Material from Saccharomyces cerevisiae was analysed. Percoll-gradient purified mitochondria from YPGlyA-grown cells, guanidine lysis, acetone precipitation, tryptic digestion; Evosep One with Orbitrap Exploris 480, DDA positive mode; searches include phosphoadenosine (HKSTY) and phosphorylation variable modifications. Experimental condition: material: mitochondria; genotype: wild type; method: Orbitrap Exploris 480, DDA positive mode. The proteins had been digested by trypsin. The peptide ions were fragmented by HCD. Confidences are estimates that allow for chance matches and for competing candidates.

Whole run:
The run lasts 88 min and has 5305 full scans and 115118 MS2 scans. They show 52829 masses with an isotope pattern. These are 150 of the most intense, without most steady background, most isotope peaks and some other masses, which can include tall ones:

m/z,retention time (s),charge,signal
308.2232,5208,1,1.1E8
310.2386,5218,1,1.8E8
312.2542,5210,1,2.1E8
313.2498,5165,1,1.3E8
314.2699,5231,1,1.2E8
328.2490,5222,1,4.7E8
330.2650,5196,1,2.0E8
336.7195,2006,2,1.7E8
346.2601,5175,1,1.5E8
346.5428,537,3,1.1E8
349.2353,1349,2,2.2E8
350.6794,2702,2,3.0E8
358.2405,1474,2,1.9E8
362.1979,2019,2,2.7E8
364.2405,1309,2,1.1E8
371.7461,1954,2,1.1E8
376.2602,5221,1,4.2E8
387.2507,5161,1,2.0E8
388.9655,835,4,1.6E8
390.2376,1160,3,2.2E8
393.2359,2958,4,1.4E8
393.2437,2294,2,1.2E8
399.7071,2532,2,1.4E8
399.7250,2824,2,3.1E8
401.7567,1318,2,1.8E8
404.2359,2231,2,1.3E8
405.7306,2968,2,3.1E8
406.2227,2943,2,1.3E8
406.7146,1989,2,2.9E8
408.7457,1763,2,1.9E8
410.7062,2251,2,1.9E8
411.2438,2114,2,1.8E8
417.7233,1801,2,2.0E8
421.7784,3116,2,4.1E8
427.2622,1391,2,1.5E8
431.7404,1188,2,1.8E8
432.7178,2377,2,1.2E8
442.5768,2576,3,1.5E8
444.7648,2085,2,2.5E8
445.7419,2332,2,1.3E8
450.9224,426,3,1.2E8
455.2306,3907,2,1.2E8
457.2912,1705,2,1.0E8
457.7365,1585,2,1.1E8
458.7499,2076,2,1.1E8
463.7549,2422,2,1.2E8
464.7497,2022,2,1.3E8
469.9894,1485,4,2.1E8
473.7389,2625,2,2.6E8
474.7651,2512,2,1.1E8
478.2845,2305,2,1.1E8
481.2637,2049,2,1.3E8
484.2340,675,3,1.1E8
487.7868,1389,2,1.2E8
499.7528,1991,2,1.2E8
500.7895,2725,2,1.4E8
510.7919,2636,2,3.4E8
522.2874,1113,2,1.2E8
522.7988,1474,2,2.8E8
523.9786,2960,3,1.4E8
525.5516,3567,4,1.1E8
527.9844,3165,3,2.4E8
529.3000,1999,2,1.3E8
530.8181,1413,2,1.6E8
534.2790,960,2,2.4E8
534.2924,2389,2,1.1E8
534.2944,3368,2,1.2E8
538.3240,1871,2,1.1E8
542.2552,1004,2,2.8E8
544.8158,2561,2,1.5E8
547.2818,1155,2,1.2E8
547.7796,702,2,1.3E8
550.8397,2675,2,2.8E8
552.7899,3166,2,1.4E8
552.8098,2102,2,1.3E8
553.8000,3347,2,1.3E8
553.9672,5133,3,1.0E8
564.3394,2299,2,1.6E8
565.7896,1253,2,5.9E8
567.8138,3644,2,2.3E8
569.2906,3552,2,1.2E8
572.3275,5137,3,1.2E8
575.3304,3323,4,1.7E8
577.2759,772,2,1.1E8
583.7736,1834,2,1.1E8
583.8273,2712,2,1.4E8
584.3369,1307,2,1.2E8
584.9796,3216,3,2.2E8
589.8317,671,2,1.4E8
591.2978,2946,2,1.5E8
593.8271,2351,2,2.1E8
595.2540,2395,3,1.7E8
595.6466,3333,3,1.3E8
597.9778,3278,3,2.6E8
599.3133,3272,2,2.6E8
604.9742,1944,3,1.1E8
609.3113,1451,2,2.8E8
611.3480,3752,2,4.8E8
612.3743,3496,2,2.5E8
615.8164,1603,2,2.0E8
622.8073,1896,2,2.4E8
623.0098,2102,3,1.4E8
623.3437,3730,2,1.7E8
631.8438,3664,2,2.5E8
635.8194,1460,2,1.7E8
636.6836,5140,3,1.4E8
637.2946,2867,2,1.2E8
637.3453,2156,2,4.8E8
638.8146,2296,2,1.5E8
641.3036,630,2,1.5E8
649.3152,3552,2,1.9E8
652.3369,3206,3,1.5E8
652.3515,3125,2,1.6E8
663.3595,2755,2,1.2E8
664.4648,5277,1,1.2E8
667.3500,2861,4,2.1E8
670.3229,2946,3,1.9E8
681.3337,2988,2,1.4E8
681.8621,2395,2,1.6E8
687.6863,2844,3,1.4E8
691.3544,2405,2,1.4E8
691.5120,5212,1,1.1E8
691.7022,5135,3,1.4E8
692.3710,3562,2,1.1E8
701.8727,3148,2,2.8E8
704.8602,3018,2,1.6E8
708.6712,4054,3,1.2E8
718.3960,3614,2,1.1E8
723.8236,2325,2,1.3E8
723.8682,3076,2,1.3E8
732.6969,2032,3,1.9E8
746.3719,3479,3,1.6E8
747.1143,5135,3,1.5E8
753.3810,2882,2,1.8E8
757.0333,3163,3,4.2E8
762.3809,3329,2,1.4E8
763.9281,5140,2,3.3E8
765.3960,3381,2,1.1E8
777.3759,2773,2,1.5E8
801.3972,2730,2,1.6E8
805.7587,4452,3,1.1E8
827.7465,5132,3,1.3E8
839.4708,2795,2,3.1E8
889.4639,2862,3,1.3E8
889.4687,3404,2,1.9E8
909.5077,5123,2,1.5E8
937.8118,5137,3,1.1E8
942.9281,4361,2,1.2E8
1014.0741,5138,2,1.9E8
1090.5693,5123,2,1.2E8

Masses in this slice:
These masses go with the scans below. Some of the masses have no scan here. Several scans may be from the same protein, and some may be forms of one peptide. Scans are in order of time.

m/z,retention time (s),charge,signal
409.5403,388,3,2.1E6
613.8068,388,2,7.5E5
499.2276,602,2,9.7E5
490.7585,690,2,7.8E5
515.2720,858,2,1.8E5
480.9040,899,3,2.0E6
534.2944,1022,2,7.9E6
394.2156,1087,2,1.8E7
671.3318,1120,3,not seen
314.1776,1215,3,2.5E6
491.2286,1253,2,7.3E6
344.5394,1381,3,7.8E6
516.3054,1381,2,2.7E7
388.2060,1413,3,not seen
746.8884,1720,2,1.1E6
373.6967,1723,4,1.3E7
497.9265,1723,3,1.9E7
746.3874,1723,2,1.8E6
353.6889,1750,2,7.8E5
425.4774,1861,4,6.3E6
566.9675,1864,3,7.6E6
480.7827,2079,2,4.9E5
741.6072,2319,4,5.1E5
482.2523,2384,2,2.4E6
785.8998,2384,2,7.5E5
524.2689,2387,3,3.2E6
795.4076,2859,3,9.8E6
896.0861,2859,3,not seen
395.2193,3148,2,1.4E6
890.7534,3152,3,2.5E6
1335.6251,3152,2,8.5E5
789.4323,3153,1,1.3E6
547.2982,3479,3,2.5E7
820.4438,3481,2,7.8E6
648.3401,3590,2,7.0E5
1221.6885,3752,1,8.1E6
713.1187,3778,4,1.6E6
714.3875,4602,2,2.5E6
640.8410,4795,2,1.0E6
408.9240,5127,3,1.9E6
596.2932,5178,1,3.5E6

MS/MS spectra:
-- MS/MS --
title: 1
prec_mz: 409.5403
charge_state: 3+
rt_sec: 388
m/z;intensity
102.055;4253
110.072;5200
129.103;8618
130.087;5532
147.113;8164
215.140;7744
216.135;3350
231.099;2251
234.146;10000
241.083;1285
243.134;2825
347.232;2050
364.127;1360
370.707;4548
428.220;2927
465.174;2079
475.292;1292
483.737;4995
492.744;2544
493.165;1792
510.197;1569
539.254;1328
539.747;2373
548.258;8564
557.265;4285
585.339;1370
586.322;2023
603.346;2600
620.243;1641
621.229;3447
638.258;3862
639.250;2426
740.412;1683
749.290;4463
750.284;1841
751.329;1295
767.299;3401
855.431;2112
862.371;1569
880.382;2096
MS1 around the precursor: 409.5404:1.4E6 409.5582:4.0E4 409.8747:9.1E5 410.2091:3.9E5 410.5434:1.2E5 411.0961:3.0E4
Identified fragments: y2 (234.146) | y1-H2O (129.103) | y9-H2O^2 (548.258) | y1 (147.113) | a2 (215.140) | y1-NH3 (130.087) | immonium H (110.072) | y8-H2O^2 (483.737) | y6^2 (370.707) | y9^2 (557.265) | immonium E (102.055) | y2-H2O (216.135) | y7^2 (428.220) | b2 (243.134) | y5 (603.346) | y8^2 (492.744) | y7 (855.431) | b7 (880.382) | y3 (347.232) | y5-NH3 (586.322) | y6 (740.412) | int. EDHQ (510.197) | b7-H2O (862.371) | y5-H2O (585.339) | y4 (475.292)
Best hit: LEEDHQQLSK
Assignment confidence: 0.99
Protein: Large ribosomal subunit protein bL9m (MRPL50, P53724)

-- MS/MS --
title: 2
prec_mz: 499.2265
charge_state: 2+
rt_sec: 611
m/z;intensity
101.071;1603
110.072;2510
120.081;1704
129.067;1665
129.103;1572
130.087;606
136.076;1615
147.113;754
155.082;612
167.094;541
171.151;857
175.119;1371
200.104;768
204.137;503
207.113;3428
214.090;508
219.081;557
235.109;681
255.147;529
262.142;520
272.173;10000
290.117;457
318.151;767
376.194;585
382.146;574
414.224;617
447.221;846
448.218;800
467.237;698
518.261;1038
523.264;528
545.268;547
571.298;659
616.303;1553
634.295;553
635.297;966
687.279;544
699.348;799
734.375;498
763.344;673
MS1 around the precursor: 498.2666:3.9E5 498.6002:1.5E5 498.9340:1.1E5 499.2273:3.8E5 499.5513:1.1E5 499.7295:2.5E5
Identified fragments: y2 (272.173) | a2 (207.113) | immonium F (120.081) | y6 (616.303) | y1 (175.119) | y7-CH4SO (699.348) | b2 (235.109) | y7 (763.344) | b3 (382.146) | int. M(ox)A (219.081) | y5 (545.268) | y2-NH3 (255.147) | int. M(ox)AA (290.117)
Best hit: SFM(ox)AASDPR
Assignment confidence: 0.99
Protein: Large ribosomal subunit protein mL58 (MRPL20, P22354)

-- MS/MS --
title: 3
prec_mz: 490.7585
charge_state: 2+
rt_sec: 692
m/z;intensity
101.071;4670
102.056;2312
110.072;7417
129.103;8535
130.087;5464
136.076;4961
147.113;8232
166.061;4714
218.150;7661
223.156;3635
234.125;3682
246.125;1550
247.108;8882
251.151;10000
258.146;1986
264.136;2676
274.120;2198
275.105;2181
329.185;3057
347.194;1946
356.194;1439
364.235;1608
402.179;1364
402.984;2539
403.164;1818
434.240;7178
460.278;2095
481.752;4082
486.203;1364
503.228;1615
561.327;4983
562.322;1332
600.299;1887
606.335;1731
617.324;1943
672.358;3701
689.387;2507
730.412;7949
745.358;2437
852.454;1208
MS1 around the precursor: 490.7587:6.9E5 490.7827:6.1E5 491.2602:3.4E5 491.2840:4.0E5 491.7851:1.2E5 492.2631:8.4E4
Identified fragments: y1-H2O (129.103) | y1 (147.113) | y2 (218.150) | y1-NH3 (130.087) | y5 (561.327) | immonium Y (136.076) | a1 (101.071) | prec-H2O^2 (481.752) | y6-NH3 (672.358) | y3-H2O (329.185) | a2 (264.136) | y6 (689.387) | b6-H2O (745.358) | immonium E (102.056) | b2-H2O (274.120) | b2-NH3 (275.105) | y4 (460.278) | y3 (347.194) | b3-NH3 (403.164) | b4-H2O (503.228) | b3-H2O (402.179) | y7 (852.454)
Best hit: QYQTLEAK
Assignment confidence: 0.99
Protein: Large ribosomal subunit protein bL9m (MRPL50, P53724)

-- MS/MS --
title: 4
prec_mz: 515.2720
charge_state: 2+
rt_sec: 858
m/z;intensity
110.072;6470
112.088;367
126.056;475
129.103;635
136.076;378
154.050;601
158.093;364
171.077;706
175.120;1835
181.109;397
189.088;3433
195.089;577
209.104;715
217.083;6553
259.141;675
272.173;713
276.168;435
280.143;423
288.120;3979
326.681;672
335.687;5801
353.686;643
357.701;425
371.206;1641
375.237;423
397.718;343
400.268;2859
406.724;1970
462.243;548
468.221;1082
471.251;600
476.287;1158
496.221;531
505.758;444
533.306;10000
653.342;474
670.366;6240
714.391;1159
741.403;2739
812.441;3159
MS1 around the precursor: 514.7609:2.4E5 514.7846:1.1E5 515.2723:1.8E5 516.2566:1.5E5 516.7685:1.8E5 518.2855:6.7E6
Identified fragments: y1 (175.120) | y6 (714.391) | y6^2 (357.701) | immonium R-NH3 (112.088) | y1-NH3 (158.093)
Best hit: SDLPNTVQR
Assignment confidence: 0.55
Protein: Mitochondrial nicotinamide adenine dinucleotide transporter 2 (YEA6, P39953), if the peptide is right

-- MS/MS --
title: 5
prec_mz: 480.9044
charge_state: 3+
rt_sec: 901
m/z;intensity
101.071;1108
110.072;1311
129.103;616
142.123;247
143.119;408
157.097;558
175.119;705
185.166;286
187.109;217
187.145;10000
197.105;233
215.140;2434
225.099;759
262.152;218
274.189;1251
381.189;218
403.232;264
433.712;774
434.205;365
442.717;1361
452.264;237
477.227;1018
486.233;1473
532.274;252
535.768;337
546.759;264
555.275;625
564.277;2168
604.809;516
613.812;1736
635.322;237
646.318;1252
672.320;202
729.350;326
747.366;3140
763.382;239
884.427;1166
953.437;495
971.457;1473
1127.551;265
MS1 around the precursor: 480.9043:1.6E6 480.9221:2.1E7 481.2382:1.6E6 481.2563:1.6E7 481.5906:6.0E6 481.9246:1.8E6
Identified fragments: y9^2 (564.277) | immonium H (110.072) | immonium Q (101.071) | y1 (175.119) | y9-H2O^2 (555.275) | a2 (157.097) | y9 (1127.551) | y6 (763.382) | y5 (635.322) | y2 (262.152) | y11^2 (672.320)
Best hit: PSEQHVQIMESR
Assignment confidence: 0.70
Protein: Large ribosomal subunit protein mL58 (MRPL20, P22354), if the peptide is right

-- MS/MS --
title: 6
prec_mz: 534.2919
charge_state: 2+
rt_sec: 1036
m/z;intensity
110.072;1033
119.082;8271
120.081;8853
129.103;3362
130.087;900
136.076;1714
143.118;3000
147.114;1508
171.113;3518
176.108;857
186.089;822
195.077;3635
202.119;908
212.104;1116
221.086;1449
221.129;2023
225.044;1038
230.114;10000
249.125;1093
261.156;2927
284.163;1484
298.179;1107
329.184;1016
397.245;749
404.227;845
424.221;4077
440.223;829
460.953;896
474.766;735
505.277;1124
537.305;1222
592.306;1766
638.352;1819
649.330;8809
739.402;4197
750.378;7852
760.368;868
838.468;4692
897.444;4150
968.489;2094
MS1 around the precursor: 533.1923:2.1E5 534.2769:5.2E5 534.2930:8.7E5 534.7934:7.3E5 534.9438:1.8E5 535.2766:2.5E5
Identified fragments: b2 (230.114) | y7 (838.468) | y6 (739.402) | y3 (424.221) | y1-H2O (129.103) | y2 (261.156) | y5 (638.352) | immonium Y (136.076) | y1 (147.114) | y4 (537.305) | b2-H2O (212.104) | b3 (329.184) | a2 (202.119) | y1-NH3 (130.087) | y8-H2O^2 (474.766)
Best hit: TQVTTIYNK
Assignment confidence: 0.99
Protein: Large ribosomal subunit protein mL58 (MRPL20, P22354)
Another precursor seems to contribute: VAFTGSTATGR (2+, m/z 534.28): b2 (171.113) | y4 (404.227) | y5 (505.277) | y6 (592.306) | y7 (649.330) | y8 (750.378) | y9 (897.444) | y10 (968.489)

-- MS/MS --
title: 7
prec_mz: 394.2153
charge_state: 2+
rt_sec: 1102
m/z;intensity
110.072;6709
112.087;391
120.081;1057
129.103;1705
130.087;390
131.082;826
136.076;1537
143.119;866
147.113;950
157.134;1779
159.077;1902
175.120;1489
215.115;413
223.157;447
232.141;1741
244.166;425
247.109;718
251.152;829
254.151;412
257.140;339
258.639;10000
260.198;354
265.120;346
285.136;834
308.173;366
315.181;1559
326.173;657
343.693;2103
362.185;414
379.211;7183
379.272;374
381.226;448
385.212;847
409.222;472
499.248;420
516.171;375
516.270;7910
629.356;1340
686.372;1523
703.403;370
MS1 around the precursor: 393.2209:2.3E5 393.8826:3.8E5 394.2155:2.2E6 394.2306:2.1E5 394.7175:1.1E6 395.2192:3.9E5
Identified fragments: y4^2 (258.639) | y4 (516.270) | y3 (379.211) | immonium H (110.072) | y6^2 (343.693) | b2 (159.077) | y2 (232.141) | y5^2 (315.181) | y6 (686.372) | y1 (175.120) | y5 (629.356) | immonium F (120.081) | prec-H2O^2 (385.212) | int. HF (285.136) | int. LH (251.152) | a2 (131.082) | b4 (409.222) | a4 (381.226) | int. LH-CO (223.157) | a3 (244.166) | y4-NH3 (499.248) | y3-NH3 (362.185) | y2-NH3 (215.115) | b3-H2O (254.151) | immonium R-NH3 (112.087) | int. GLH (308.173) | int. HF-CO (257.140)
Best hit: TGLHFGR
Assignment confidence: 0.99
Protein: Cytochrome b-c1 complex subunit 10, mitochondrial (QCR10, P37299)

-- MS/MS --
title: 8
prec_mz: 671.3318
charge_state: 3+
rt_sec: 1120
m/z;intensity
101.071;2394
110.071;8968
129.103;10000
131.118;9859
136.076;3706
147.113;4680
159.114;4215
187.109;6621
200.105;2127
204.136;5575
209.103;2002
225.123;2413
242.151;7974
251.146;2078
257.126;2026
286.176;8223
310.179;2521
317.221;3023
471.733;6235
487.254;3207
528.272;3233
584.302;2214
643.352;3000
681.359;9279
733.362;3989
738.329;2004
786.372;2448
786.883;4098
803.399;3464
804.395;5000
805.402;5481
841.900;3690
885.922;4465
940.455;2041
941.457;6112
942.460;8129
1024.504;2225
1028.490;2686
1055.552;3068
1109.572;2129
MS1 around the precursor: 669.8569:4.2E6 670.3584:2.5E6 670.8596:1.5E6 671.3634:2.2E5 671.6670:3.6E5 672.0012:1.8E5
Identified fragments: y1-H2O (129.103) | immonium H (110.071) | b2 (242.151) | y1 (147.113) | y15^2 (885.922) | immonium Y (136.076) | y14-NH3^2 (841.900) | y8 (1028.490) | y2 (310.179) | y13^2 (786.372) | b2-NH3 (225.123) | immonium Q (101.071) | int. AQG (257.126)
Best hit: LQAQGLQNMTHQSQHYK
Assignment confidence: 0.90
Protein: Mitochondrial nicotinamide adenine dinucleotide transporter 2 (YEA6, P39953)

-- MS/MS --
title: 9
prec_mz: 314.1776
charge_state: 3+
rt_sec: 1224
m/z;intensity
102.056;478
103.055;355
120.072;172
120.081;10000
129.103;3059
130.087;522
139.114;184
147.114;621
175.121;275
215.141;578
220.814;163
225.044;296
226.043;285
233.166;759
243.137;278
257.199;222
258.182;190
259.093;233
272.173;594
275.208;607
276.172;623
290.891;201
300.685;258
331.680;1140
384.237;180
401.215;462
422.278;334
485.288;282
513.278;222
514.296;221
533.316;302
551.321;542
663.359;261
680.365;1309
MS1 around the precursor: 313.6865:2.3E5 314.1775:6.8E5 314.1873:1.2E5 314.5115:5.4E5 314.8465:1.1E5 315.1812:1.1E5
Identified fragments: none made
Best hit: not identified

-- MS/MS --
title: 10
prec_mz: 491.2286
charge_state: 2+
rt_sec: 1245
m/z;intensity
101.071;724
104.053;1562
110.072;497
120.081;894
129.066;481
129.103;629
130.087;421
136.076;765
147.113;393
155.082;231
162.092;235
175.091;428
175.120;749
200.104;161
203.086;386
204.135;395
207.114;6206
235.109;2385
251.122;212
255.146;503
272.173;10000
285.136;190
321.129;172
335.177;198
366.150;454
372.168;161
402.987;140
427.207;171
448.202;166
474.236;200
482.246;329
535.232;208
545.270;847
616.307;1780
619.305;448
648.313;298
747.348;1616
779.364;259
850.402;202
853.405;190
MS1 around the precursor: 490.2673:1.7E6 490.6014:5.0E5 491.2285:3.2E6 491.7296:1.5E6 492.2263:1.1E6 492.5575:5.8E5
Relative to scan 2, the neutral mass is about 16.00 Da lighter. The peaks in common include that scan's b2, y1, y2, y5 and y6. Moved by the same mass: scan 2's b3 to 366.150, y7 to 747.348.
Identified fragments: y2 (272.173) | a2 (207.114) | b2 (235.109) | y6 (616.307) | y7 (747.348) | immonium M (104.053) | immonium F (120.081) | y5 (545.270) | y1 (175.120) | y2-NH3 (255.146) | b3 (366.150) | int. MA-CO (175.091) | int. MA (203.086) | y4 (474.236)
Best hit: SFMAASDPR
Assignment confidence: 0.99
Protein: Large ribosomal subunit protein mL58 (MRPL20, P22354)

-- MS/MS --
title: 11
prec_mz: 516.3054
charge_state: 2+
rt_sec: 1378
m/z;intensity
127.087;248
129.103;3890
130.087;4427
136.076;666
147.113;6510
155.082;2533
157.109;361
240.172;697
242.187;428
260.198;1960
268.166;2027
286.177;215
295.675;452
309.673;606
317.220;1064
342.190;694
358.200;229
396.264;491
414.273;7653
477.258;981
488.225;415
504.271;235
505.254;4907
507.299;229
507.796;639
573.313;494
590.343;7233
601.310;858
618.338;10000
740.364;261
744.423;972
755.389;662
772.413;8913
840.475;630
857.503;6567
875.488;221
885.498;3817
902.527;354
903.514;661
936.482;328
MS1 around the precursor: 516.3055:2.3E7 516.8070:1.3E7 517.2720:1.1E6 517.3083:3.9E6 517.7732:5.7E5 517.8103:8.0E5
Identified fragments: b5 (618.338) | b7 (772.413) | y4 (414.273) | a5 (590.343) | a8 (857.503) | y1 (147.113) | b4 (505.254) | y1-NH3 (130.087) | y1-H2O (129.103) | b8 (885.498) | int. PG (155.082) | int. IPG (268.166) | y2 (260.198) | y3 (317.220) | a4 (477.258) | a7 (744.423) | b5-NH3 (601.310) | b3 (342.190) | immonium Y (136.076) | b7-NH3 (755.389) | prec-NH3^2 (507.796) | b5^2 (309.673) | y4-H2O (396.264) | y2-H2O (242.187) | b4-NH3 (488.225) | int. PG-CO (127.087) | prec-H2O^2 (507.299) | b6^2 (358.200)
Best hit: RGQYIPGLK
Assignment confidence: 0.99
Protein: Pyruvate dehydrogenase E1 component subunit alpha, mitochondrial (PDA1, P16387)

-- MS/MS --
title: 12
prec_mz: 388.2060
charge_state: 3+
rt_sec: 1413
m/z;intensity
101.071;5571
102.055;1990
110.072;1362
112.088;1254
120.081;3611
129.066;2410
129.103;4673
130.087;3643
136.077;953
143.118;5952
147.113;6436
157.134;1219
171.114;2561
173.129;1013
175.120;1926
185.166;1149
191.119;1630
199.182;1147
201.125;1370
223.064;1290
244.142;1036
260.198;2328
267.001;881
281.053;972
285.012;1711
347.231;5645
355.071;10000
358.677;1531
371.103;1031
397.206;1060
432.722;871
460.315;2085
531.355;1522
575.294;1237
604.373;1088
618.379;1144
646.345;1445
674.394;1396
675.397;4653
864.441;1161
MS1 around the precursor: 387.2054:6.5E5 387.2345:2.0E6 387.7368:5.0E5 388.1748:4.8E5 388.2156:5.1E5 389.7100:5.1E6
Identified fragments: y1 (147.113) | a2 (101.071) | y1-H2O (129.103) | y1-NH3 (130.087) | immonium F (120.081) | b2 (129.066) | immonium H (110.072) | y4 (575.294) | y7 (864.441) | y6^2 (397.206) | immonium Y (136.077) | y7^2 (432.722)
Best hit: GAGLAFAHQYK
Assignment confidence: 0.99
Protein: Pyruvate dehydrogenase E1 component subunit alpha, mitochondrial (PDA1, P16387)

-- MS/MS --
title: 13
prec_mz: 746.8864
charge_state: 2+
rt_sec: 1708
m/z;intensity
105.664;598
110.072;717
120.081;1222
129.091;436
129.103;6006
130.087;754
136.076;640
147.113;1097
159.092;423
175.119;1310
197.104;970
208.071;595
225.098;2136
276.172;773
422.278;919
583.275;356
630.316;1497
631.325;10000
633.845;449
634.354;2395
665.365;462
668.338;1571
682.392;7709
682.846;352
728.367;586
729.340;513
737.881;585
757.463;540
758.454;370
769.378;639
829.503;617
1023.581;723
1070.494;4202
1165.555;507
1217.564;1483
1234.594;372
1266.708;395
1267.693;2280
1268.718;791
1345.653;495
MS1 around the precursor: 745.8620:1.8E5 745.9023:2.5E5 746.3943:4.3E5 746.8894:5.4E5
Identified fragments: y1-H2O (129.103) | b9 (1070.494) | b6 (668.338) | b10 (1217.564) | immonium F (120.081) | y1 (147.113) | b2-NH3 (197.104) | y3 (422.278) | y1-NH3 (130.087) | b7 (769.378) | prec-NH3^2 (737.881) | y9 (1165.555) | b11 (1345.653) | immonium W (159.092) | y9^2 (583.275)
Best hit: GRIPEDTWDFKK isolated at M+1
Assignment confidence: 0.99
Protein: Pyruvate dehydrogenase E1 component subunit alpha, mitochondrial (PDA1, P16387)

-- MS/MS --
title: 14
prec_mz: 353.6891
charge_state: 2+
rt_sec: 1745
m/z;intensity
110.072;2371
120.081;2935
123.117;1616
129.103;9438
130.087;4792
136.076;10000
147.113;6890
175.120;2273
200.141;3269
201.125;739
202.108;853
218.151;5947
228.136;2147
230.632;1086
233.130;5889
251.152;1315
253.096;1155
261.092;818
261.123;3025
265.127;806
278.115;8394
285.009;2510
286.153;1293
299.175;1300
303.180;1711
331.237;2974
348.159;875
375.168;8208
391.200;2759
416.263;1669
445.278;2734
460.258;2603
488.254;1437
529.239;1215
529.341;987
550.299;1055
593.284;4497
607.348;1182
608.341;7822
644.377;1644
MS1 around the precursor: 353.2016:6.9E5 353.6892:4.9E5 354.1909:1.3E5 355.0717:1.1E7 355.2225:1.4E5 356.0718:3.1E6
Identified fragments: none made
Best hit: no reliable match

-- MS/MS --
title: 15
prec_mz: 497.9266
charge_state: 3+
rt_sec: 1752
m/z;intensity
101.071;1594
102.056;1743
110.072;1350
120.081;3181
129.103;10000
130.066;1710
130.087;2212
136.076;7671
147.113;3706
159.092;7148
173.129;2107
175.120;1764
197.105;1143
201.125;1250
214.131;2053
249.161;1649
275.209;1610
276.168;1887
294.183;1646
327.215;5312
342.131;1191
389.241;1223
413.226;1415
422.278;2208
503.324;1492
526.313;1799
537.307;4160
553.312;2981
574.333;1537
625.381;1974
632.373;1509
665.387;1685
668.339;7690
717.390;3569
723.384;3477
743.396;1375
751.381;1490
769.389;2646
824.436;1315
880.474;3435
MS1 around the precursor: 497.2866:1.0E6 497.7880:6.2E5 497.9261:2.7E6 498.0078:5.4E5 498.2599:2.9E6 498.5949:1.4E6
Identified fragments: y1-H2O (129.103) | b6 (668.339) | immonium W (159.092) | b3 (327.215) | y4 (537.307) | y1 (147.113) | y5 (723.384) | immonium F (120.081) | b5 (553.312) | b7 (769.389) | y1-NH3 (130.087) | y3 (422.278) | b2 (214.131) | immonium E (102.056) | y2 (275.209) | b7-H2O (751.381) | y6 (824.436) | int. PED (342.131) | b2-NH3 (197.105)
Best hit: GRIPEDTWDFKK
Assignment confidence: 0.99
Protein: Pyruvate dehydrogenase E1 component subunit alpha, mitochondrial (PDA1, P16387)

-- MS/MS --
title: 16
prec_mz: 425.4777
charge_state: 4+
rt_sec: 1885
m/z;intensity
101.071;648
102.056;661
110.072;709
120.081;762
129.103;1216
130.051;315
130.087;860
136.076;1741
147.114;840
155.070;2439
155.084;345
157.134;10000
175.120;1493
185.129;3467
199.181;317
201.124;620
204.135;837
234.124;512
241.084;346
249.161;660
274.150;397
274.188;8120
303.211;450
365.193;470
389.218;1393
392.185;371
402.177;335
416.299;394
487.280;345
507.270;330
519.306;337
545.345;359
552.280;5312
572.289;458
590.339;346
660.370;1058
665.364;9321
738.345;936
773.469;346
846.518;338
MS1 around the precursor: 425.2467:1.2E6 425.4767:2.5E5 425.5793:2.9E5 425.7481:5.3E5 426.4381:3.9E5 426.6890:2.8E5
Identified fragments: immonium Y (136.076) | y1-H2O (129.103) | y5 (660.370) | y1-NH3 (130.087) | y1 (147.114) | immonium H (110.072) | immonium E (102.056) | immonium Q (101.071) | b5 (572.289) | y2 (303.211) | y3 (416.299) | y4 (545.345) | b3 (402.177) | y8-NH3^2 (507.270)
Best hit: TYHLGPQEIDEIRK
Assignment confidence: 0.90
Protein: Large ribosomal subunit protein mL58 (MRPL20, P22354)

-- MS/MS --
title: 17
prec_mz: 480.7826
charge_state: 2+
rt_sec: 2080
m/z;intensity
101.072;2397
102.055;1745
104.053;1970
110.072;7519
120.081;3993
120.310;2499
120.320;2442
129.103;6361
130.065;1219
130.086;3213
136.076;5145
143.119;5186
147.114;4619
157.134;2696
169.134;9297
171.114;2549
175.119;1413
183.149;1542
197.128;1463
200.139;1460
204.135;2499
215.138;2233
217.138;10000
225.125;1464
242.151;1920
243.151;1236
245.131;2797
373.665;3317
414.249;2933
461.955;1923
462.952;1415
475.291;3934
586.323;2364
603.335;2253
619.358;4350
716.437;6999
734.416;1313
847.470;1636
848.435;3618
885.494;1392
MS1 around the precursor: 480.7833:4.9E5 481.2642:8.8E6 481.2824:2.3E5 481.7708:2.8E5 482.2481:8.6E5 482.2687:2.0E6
Identified fragments: a2 (217.138) | y7 (716.437) | y1-H2O (129.103) | y1 (147.114) | y5 (475.291) | y1-NH3 (130.086) | b2 (245.131) | y2 (204.135) | immonium Q (101.072) | y6-NH3 (586.323) | y6 (603.335) | immonium M (104.053) | y8 (847.470)
Best hit: LMLQTGIGK
Assignment confidence: 0.99
Protein: Mitochondrial nicotinamide adenine dinucleotide transporter 2 (YEA6, P39953)

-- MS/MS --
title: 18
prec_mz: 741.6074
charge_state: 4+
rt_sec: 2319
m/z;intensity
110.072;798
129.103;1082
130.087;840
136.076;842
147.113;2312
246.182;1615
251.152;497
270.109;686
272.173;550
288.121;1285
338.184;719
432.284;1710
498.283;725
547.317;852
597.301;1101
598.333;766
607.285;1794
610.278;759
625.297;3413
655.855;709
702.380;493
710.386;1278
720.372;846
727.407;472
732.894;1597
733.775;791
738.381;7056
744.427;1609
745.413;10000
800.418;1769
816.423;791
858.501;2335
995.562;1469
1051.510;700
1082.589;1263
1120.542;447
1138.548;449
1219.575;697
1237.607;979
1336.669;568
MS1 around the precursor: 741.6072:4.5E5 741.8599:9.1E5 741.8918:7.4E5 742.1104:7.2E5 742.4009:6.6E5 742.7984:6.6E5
Identified fragments: immonium Y (136.076) | immonium H (110.072) | y7 (816.423) | b10^2 (610.278) | y2 (272.173) | y6 (702.380)
Best hit: HRDAPGMYYQPSESIATGSVNSETIPR
Assignment confidence: 0.60
Protein: Large ribosomal subunit protein mL58 (MRPL20, P22354), if the peptide is right

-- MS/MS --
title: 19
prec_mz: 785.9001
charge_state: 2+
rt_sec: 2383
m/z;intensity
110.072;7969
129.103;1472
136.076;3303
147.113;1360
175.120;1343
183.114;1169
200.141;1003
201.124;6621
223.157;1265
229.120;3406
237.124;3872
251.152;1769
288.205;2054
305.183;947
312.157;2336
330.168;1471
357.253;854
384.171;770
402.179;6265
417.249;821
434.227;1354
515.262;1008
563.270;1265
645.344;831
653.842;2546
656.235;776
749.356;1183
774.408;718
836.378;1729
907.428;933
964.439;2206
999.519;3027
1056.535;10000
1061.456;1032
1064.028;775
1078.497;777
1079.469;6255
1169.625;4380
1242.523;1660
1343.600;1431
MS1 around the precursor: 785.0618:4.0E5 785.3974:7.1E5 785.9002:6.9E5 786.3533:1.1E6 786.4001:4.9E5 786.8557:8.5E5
Relative to scan 16, the neutral mass is about 128.10 Da lighter. Recurring here: that scan's b3. Moved by the same mass: scan 16's y2 to 175.120 (y1 here), y3 to 288.205 (y2 here), y4 to 417.249 (y3 here).
Identified fragments: y9 (1056.535) | immonium H (110.072) | b3 (402.179) | y10 (1169.625) | a2 (237.124) | immonium Y (136.076) | y8 (999.519) | y11^2 (653.842) | y2 (288.205) | int. HL (251.152) | y1 (175.120) | int. HL-CO (223.157) | b4 (515.262) | y3 (417.249) | b3-H2O (384.171) | y6 (774.408)
Best hit: TYHLGPQEIDEIR
Assignment confidence: 0.99
Protein: Large ribosomal subunit protein mL58 (MRPL20, P22354)
Another precursor seems to contribute: DITYNGASWEEGTK (2+, m/z 785.86): y1 (147.113) | b2 (229.120) | y3 (305.183) | b3 (330.168) | y4 (434.227) | y5 (563.270) | y6 (749.356) | y9 (964.439)

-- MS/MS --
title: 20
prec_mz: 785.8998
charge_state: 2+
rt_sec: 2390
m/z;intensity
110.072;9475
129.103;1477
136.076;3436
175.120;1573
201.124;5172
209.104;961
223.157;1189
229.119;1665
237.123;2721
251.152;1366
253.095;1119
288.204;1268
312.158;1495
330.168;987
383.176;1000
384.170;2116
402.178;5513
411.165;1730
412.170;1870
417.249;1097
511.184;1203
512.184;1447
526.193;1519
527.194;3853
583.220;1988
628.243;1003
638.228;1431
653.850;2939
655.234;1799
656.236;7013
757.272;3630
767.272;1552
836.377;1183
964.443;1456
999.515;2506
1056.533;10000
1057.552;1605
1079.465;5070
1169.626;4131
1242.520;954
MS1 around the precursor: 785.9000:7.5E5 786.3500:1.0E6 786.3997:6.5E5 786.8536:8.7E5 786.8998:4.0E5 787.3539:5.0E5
Same precursor as scan 19 and at about the same time. Recurring here: scan 19's b3, y1, y2, y3, y8, y9, y10 and y11^2.
Identified fragments: y9 (1056.533) | immonium H (110.072) | b3 (402.178) | int. ID-CO (201.124) | y10 (1169.626) | immonium Y (136.076) | y11^2 (653.850) | a2 (237.123) | y8 (999.515) | b3-H2O (384.170) | int. ID (229.119) | y1 (175.120) | int. HL (251.152) | y2 (288.204) | int. HL-CO (223.157) | y3 (417.249)
Best hit: TYHLGPQEIDEIR
Assignment confidence: 0.99
Protein: Large ribosomal subunit protein mL58 (MRPL20, P22354)

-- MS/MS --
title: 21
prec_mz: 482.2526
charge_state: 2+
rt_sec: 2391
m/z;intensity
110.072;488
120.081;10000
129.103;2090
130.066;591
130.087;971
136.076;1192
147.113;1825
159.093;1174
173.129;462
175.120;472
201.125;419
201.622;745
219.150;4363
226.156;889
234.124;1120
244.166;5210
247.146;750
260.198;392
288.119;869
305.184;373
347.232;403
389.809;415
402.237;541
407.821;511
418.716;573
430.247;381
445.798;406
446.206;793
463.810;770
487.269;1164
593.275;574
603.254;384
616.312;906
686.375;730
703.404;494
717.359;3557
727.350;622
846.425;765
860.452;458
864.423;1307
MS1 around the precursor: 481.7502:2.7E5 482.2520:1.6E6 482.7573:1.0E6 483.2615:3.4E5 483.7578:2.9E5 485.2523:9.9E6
Identified fragments: immonium F (120.081) | y2 (244.166) | a2 (219.150) | y6 (717.359) | y1-H2O (129.103) | y1 (147.113) | y7 (864.423) | immonium W (159.093) | y4 (487.269) | y1-NH3 (130.087) | y5 (616.312) | y2-H2O (226.156) | int. TEG (288.119) | y7-H2O (846.425) | b2 (247.146) | y3 (430.247)
Best hit: VFTEGWPK
Assignment confidence: 0.99
Protein: Cytochrome b-c1 complex subunit 10, mitochondrial (QCR10, P37299)

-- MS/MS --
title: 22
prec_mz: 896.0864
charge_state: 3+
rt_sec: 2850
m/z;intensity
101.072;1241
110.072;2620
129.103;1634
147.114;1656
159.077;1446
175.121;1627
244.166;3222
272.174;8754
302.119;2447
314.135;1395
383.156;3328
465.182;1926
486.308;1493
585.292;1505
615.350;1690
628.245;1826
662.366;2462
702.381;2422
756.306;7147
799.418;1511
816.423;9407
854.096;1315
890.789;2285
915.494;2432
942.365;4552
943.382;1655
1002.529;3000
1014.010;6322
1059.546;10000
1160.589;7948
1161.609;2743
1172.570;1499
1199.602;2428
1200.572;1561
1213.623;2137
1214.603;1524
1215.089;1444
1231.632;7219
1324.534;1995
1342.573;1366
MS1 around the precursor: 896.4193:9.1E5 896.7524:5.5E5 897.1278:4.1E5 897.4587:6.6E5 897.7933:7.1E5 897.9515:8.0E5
Identified fragments: y10 (1059.546) | y7 (816.423) | y2 (272.174) | y11 (1160.589) | y12 (1231.632) | int. PGM(ox)YYQ (756.306) | b8 (942.365) | y9 (1002.529) | int. PGM(ox) (302.119) | y8 (915.494) | y6 (702.381) | y12-H2O (1213.623) | b12-H2O (1324.534) | int. PGM(ox)Y (465.182) | int. PGM(ox)YY (628.245) | y5 (615.350) | y1 (175.121) | y12-NH3 (1214.603) | int. PSESIA (585.292) | y4 (486.308) | a2 (159.077) | int. PSE (314.135) | immonium Q (101.072)
Best hit: DAPGM(ox)YYQPSESIATGSVNSETIPR
Assignment confidence: 0.98
Protein: Large ribosomal subunit protein mL58 (MRPL20, P22354)

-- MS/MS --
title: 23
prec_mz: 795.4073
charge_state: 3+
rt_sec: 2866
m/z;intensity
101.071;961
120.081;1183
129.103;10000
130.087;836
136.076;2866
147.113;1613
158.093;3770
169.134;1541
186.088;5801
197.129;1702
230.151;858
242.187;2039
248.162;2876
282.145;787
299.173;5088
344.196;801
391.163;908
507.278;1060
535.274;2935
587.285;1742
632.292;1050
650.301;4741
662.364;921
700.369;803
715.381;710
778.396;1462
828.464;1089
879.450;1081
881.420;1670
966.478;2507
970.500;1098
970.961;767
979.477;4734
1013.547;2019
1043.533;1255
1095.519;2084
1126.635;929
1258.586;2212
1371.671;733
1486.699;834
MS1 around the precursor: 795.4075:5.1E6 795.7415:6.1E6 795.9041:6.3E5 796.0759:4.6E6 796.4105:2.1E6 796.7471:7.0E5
Identified fragments: none made
Best hit: unidentified

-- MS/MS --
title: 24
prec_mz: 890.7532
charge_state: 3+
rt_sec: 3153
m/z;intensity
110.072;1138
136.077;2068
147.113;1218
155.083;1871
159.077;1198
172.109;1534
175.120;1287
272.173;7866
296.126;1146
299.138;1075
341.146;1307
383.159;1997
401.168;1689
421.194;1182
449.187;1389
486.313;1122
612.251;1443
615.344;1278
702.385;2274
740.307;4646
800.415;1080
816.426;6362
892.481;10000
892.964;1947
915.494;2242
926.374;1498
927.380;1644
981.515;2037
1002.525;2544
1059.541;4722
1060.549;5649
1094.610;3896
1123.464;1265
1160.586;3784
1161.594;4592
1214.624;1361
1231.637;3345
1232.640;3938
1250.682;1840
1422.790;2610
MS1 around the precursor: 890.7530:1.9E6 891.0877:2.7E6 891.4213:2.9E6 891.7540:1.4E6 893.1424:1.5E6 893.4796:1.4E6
Against scan 22, the neutral mass is about 16.00 Da lighter. Recurring here: scan 22's y5, y6, y7, y8, y9, y10, y11 and y12. Moved by the same mass: that scan's b8 to 926.374.
Identified fragments: y2 (272.173) | y7 (816.426) | y10+i (1060.549) | y10 (1059.541) | int. PGMYYQ (740.307) | y11+i (1161.594) | y12+i (1232.640) | y11 (1160.586) | y12 (1231.637) | y9 (1002.525) | y6 (702.385) | y8 (915.494) | immonium Y (136.077) | int. PG (155.083) | int. PSES (401.168) | b8+i (927.380) | b8 (926.374) | int. PGMYY (612.251) | int. PGMY (449.187) | y12-NH3 (1214.624) | b4 (341.146) | y1 (175.120) | y5 (615.344) | a2 (159.077) | y4 (486.313)
Best hit: DAPGMYYQPSESIATGSVNSETIPR
Assignment confidence: 0.99
Protein: Large ribosomal subunit protein mL58 (MRPL20, P22354)

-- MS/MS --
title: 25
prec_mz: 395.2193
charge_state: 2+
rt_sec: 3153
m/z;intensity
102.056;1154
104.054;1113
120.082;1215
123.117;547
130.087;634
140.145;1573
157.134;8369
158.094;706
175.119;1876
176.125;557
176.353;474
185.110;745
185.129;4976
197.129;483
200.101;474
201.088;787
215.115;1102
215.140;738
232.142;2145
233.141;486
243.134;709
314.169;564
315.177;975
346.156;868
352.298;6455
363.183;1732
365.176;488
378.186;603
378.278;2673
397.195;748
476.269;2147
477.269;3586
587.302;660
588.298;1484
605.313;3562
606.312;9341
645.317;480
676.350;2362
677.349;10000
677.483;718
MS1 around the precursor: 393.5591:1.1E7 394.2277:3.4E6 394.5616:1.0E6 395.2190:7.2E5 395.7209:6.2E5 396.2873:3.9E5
Identified fragments: a2 (157.134) | b2 (185.129) | y5 (605.313) | y6 (676.350) | y4 (476.269) | y2 (232.142) | y1 (175.119) | y3 (363.183) | immonium E (102.056) | immonium M (104.054) | y2-NH3 (215.115) | y3-NH3 (346.156) | int. AE (201.088) | int. EL-CO (215.140) | int. EL (243.134) | y1-NH3 (158.094) | y5-H2O (587.302) | b3 (314.169) | y1+i (176.125)
Best hit: LAELMGR
Assignment confidence: 0.99
Protein: Pyruvate dehydrogenase E1 component subunit alpha, mitochondrial (PDA1, P16387)

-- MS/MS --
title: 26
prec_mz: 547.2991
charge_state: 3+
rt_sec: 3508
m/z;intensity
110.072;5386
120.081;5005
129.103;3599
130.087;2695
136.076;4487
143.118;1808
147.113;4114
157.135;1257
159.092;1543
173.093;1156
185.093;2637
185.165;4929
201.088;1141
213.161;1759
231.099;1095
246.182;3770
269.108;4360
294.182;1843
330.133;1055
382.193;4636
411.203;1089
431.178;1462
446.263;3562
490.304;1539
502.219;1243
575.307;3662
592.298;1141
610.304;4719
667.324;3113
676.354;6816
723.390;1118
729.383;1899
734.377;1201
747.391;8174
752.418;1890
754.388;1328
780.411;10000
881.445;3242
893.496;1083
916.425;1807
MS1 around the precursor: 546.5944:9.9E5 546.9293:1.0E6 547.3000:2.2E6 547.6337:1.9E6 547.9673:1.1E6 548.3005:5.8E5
Identified fragments: b7 (780.411) | y7 (747.391) | y6 (676.354) | immonium H (110.072) | b5 (610.304) | b3 (382.193) | b2 (269.108) | y1 (147.113) | y2 (246.182) | y5 (575.307) | y1-H2O (129.103) | y4 (446.263) | y1-NH3 (130.087) | y7-H2O (729.383) | a7 (752.418) | int. TEAE (431.178) | int. AT (173.093) | int. EA (201.088) | b5-H2O (592.298) | b6 (723.390) | int. TE (231.099) | b8 (893.496) | int. EAE (330.133)
Best hit: MHLIDLGIATEAEVK
Assignment confidence: 0.99
Protein: Pyruvate dehydrogenase E1 component subunit alpha, mitochondrial (PDA1, P16387)

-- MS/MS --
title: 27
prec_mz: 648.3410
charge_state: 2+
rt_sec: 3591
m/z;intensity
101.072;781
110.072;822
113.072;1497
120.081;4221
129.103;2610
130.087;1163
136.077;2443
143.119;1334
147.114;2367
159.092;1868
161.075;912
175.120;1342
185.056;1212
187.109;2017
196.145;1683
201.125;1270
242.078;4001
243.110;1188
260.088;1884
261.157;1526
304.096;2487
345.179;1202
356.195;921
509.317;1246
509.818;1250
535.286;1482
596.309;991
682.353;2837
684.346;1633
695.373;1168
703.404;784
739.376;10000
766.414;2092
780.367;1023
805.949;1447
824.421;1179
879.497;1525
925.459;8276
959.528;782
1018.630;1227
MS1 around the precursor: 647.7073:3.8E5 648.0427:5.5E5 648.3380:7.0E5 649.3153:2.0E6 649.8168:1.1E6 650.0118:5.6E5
Identified fragments: b7-H2O (682.353) | y1-H2O (129.103) | b3 (304.096) | immonium Y (136.077) | y1 (147.114) | y7 (766.414) | y8 (879.497) | y6 (695.373) | y1-NH3 (130.087) | y5 (596.309) | a2 (161.075) | immonium Q (101.072)
Best hit: GMDILAVYQASK
Assignment confidence: 0.99
Protein: Pyruvate dehydrogenase E1 component subunit alpha, mitochondrial (PDA1, P16387)

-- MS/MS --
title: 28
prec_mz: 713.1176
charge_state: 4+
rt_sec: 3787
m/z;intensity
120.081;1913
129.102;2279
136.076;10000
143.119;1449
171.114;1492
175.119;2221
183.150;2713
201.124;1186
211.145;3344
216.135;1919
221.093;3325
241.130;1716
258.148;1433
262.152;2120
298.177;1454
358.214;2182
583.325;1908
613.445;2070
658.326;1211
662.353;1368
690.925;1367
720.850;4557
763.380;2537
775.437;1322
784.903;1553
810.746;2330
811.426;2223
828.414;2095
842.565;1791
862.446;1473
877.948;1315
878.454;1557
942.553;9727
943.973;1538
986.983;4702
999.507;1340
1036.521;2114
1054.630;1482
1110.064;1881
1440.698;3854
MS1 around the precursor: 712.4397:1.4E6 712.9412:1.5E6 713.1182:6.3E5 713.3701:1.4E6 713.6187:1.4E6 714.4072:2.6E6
Identified fragments: immonium Y (136.076) | y17^2 (986.983) | y12^2 (720.850) | y12 (1440.698) | int. PL (211.145) | b2 (221.093) | int. PL-CO (183.150) | y6 (763.380) | y1 (175.119) | int. PLF (358.214) | y2 (262.152) | y18^2 (1036.521) | y14^2 (828.414) | int. SK (216.135) | immonium F (120.081) | y19^2 (1110.064) | y15^2+i (878.454) | y13^2 (784.903) | int. GI (171.114) | y7 (862.446) | int. ISP (298.177) | int. GI-CO (143.119) | int. GIS (258.148) | y8 (999.507) | y15^2 (877.948) | y17^3 (658.326) | int. IS (201.124)
Best hit: YGISPLFVSMVSKPSEQHVQIMESR
Assignment confidence: 0.99
Protein: Large ribosomal subunit protein mL58 (MRPL20, P22354)

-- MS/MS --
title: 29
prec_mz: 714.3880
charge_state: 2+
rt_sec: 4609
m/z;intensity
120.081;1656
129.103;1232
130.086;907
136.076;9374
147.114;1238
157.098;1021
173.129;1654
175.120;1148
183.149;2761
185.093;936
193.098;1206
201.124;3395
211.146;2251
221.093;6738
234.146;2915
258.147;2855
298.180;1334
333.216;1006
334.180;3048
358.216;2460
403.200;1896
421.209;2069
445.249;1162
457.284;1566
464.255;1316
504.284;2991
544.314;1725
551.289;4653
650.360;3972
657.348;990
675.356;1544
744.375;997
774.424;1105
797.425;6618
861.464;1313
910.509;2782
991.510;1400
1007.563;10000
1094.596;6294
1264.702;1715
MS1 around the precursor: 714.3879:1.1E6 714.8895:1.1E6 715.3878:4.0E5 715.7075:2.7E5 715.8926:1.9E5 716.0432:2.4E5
Identified fragments: y9 (1007.563) | immonium Y (136.076) | b2 (221.093) | y7 (797.425) | y10 (1094.596) | y5 (551.289) | y6 (650.360) | int. IS (201.124) | b3 (334.180) | y9^2 (504.284) | y2 (234.146) | int. GIS (258.147) | y8 (910.509) | int. PL-CO (183.149) | int. PLF (358.216) | int. PL (211.146) | b4 (421.209) | b4-H2O (403.200) | int. PLFVS (544.314) | y12 (1264.702) | immonium F (120.081) | int. IS-CO (173.129) | int. PLFV (457.284) | int. PLFVSM (675.356) | int. ISP (298.180) | y4 (464.255) | y1 (147.114) | y1-H2O (129.103) | a2 (193.098) | int. SPLF (445.249) | int. SP-CO (157.098) | y3 (333.216) | int. SP (185.093) | y1-NH3 (130.086)
Best hit: YGISPLFVSMVSK
Assignment confidence: 0.99
Protein: Large ribosomal subunit protein mL58 (MRPL20, P22354)

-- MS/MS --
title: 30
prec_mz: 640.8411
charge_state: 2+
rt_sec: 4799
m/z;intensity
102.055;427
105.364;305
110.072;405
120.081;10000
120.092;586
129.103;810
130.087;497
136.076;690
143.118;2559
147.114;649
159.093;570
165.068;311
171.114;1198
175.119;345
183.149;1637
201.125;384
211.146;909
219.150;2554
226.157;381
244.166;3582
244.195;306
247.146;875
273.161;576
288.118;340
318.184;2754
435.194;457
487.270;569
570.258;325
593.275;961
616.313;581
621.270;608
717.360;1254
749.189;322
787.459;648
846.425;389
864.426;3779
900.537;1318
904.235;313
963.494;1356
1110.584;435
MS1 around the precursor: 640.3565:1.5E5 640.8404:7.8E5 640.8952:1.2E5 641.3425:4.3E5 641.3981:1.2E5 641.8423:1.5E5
Compared with scan 21, the neutral mass is about 317.18 Da heavier. The peaks in common include that scan's y1, y2, y4, y5, y6 and y7.
Identified fragments: immonium F (120.081) | y7 (864.426) | y2 (244.166) | b3 (318.184) | a2 (143.118) | int. FV-CO (219.150) | y8 (963.494) | y6 (717.360) | b2 (171.114) | int. FV (247.146) | y1-H2O (129.103) | y1 (147.114) | y5 (616.313) | immonium W (159.093) | y4 (487.270) | y1-NH3 (130.087) | int. FTEG (435.194) | immonium E (102.055) | y7-H2O (846.425) | y2-H2O (226.157) | int. TEG (288.118)
Best hit: GLFVFTEGWPK
Assignment confidence: 0.99
Protein: Cytochrome b-c1 complex subunit 10, mitochondrial (QCR10, P37299)

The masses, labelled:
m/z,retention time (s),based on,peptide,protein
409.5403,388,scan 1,LEEDHQQLSK,MRPL50
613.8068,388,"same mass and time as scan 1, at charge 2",LEEDHQQLSK,MRPL50
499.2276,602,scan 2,SFM(ox)AASDPR,MRPL20
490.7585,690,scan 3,QYQTLEAK,MRPL50
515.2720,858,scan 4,SDLPNTVQR (uncertain),"YEA6, if the peptide is right"
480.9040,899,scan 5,PSEQHVQIMESR (uncertain),"MRPL20, if the peptide is right"
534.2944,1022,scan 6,TQVTTIYNK,MRPL20
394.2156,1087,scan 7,TGLHFGR,QCR10
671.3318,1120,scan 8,LQAQGLQNMTHQSQHYK,YEA6
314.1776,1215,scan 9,no label,-
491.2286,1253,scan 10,SFMAASDPR,MRPL20
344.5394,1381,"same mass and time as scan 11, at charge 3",RGQYIPGLK,PDA1
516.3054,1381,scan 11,RGQYIPGLK,PDA1
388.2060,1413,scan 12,GAGLAFAHQYK,PDA1
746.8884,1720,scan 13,GRIPEDTWDFKK isolated at M+1,PDA1
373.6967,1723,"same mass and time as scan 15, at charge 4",GRIPEDTWDFKK,PDA1
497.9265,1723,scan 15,GRIPEDTWDFKK,PDA1
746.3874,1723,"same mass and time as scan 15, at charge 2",GRIPEDTWDFKK,PDA1
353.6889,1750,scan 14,no label,-
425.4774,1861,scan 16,TYHLGPQEIDEIRK,MRPL20
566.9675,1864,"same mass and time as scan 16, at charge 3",TYHLGPQEIDEIRK,MRPL20
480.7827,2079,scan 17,LMLQTGIGK,YEA6
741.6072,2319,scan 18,HRDAPGMYYQPSESIATGSVNSETIPR (uncertain),"MRPL20, if the peptide is right"
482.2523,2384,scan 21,VFTEGWPK,QCR10
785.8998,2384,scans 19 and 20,TYHLGPQEIDEIR,MRPL20
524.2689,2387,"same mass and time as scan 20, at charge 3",TYHLGPQEIDEIR,MRPL20
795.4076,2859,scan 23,no label,-
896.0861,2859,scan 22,DAPGM(ox)YYQPSESIATGSVNSETIPR,MRPL20
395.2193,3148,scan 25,LAELMGR,PDA1
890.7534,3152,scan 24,DAPGMYYQPSESIATGSVNSETIPR,MRPL20
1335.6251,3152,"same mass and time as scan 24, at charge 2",DAPGMYYQPSESIATGSVNSETIPR,MRPL20
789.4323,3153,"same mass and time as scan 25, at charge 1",LAELMGR,PDA1
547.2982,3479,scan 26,MHLIDLGIATEAEVK,PDA1
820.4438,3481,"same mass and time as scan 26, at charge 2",MHLIDLGIATEAEVK,PDA1
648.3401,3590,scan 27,GMDILAVYQASK,PDA1
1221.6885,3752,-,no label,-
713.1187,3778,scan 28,YGISPLFVSMVSKPSEQHVQIMESR,MRPL20
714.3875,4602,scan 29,YGISPLFVSMVSK,MRPL20
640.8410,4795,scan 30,GLFVFTEGWPK,QCR10
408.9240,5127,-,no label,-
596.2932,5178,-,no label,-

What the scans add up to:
- Scans 1 and 3: 2 peptides of Large ribosomal subunit protein bL9m (MRPL50, P53724). These scans cover residues 72-89 of its 139 residues.
- Scans 2, 6, 10, 16, 19, 20, 22, 24, 28 and 29: 7 peptides of Large ribosomal subunit protein mL58 (MRPL20, P22354). These scans cover residues 26-34, 49-82, 111-124 and 142-166 of its 195 residues. Scans 5 and 18 may belong here too.
- Scans 7, 21 and 30: 3 peptides of Cytochrome b-c1 complex subunit 10, mitochondrial (QCR10, P37299). These scans cover residues 11-17 and 40-50 of its 77 residues.
- Scans 8 and 17: 2 peptides of Mitochondrial nicotinamide adenine dinucleotide transporter 2 (YEA6, P39953). These scans cover residues 66-82 and 166-174 of its 335 residues. Scan 4 may belong here too.
- Scans 11, 12, 13, 15, 25, 26 and 27: 6 peptides of Pyruvate dehydrogenase E1 component subunit alpha, mitochondrial (PDA1, P16387). These scans cover residues 155-161, 194-204, 265-273, 276-287, 342-356 and 402-413 of its 420 residues.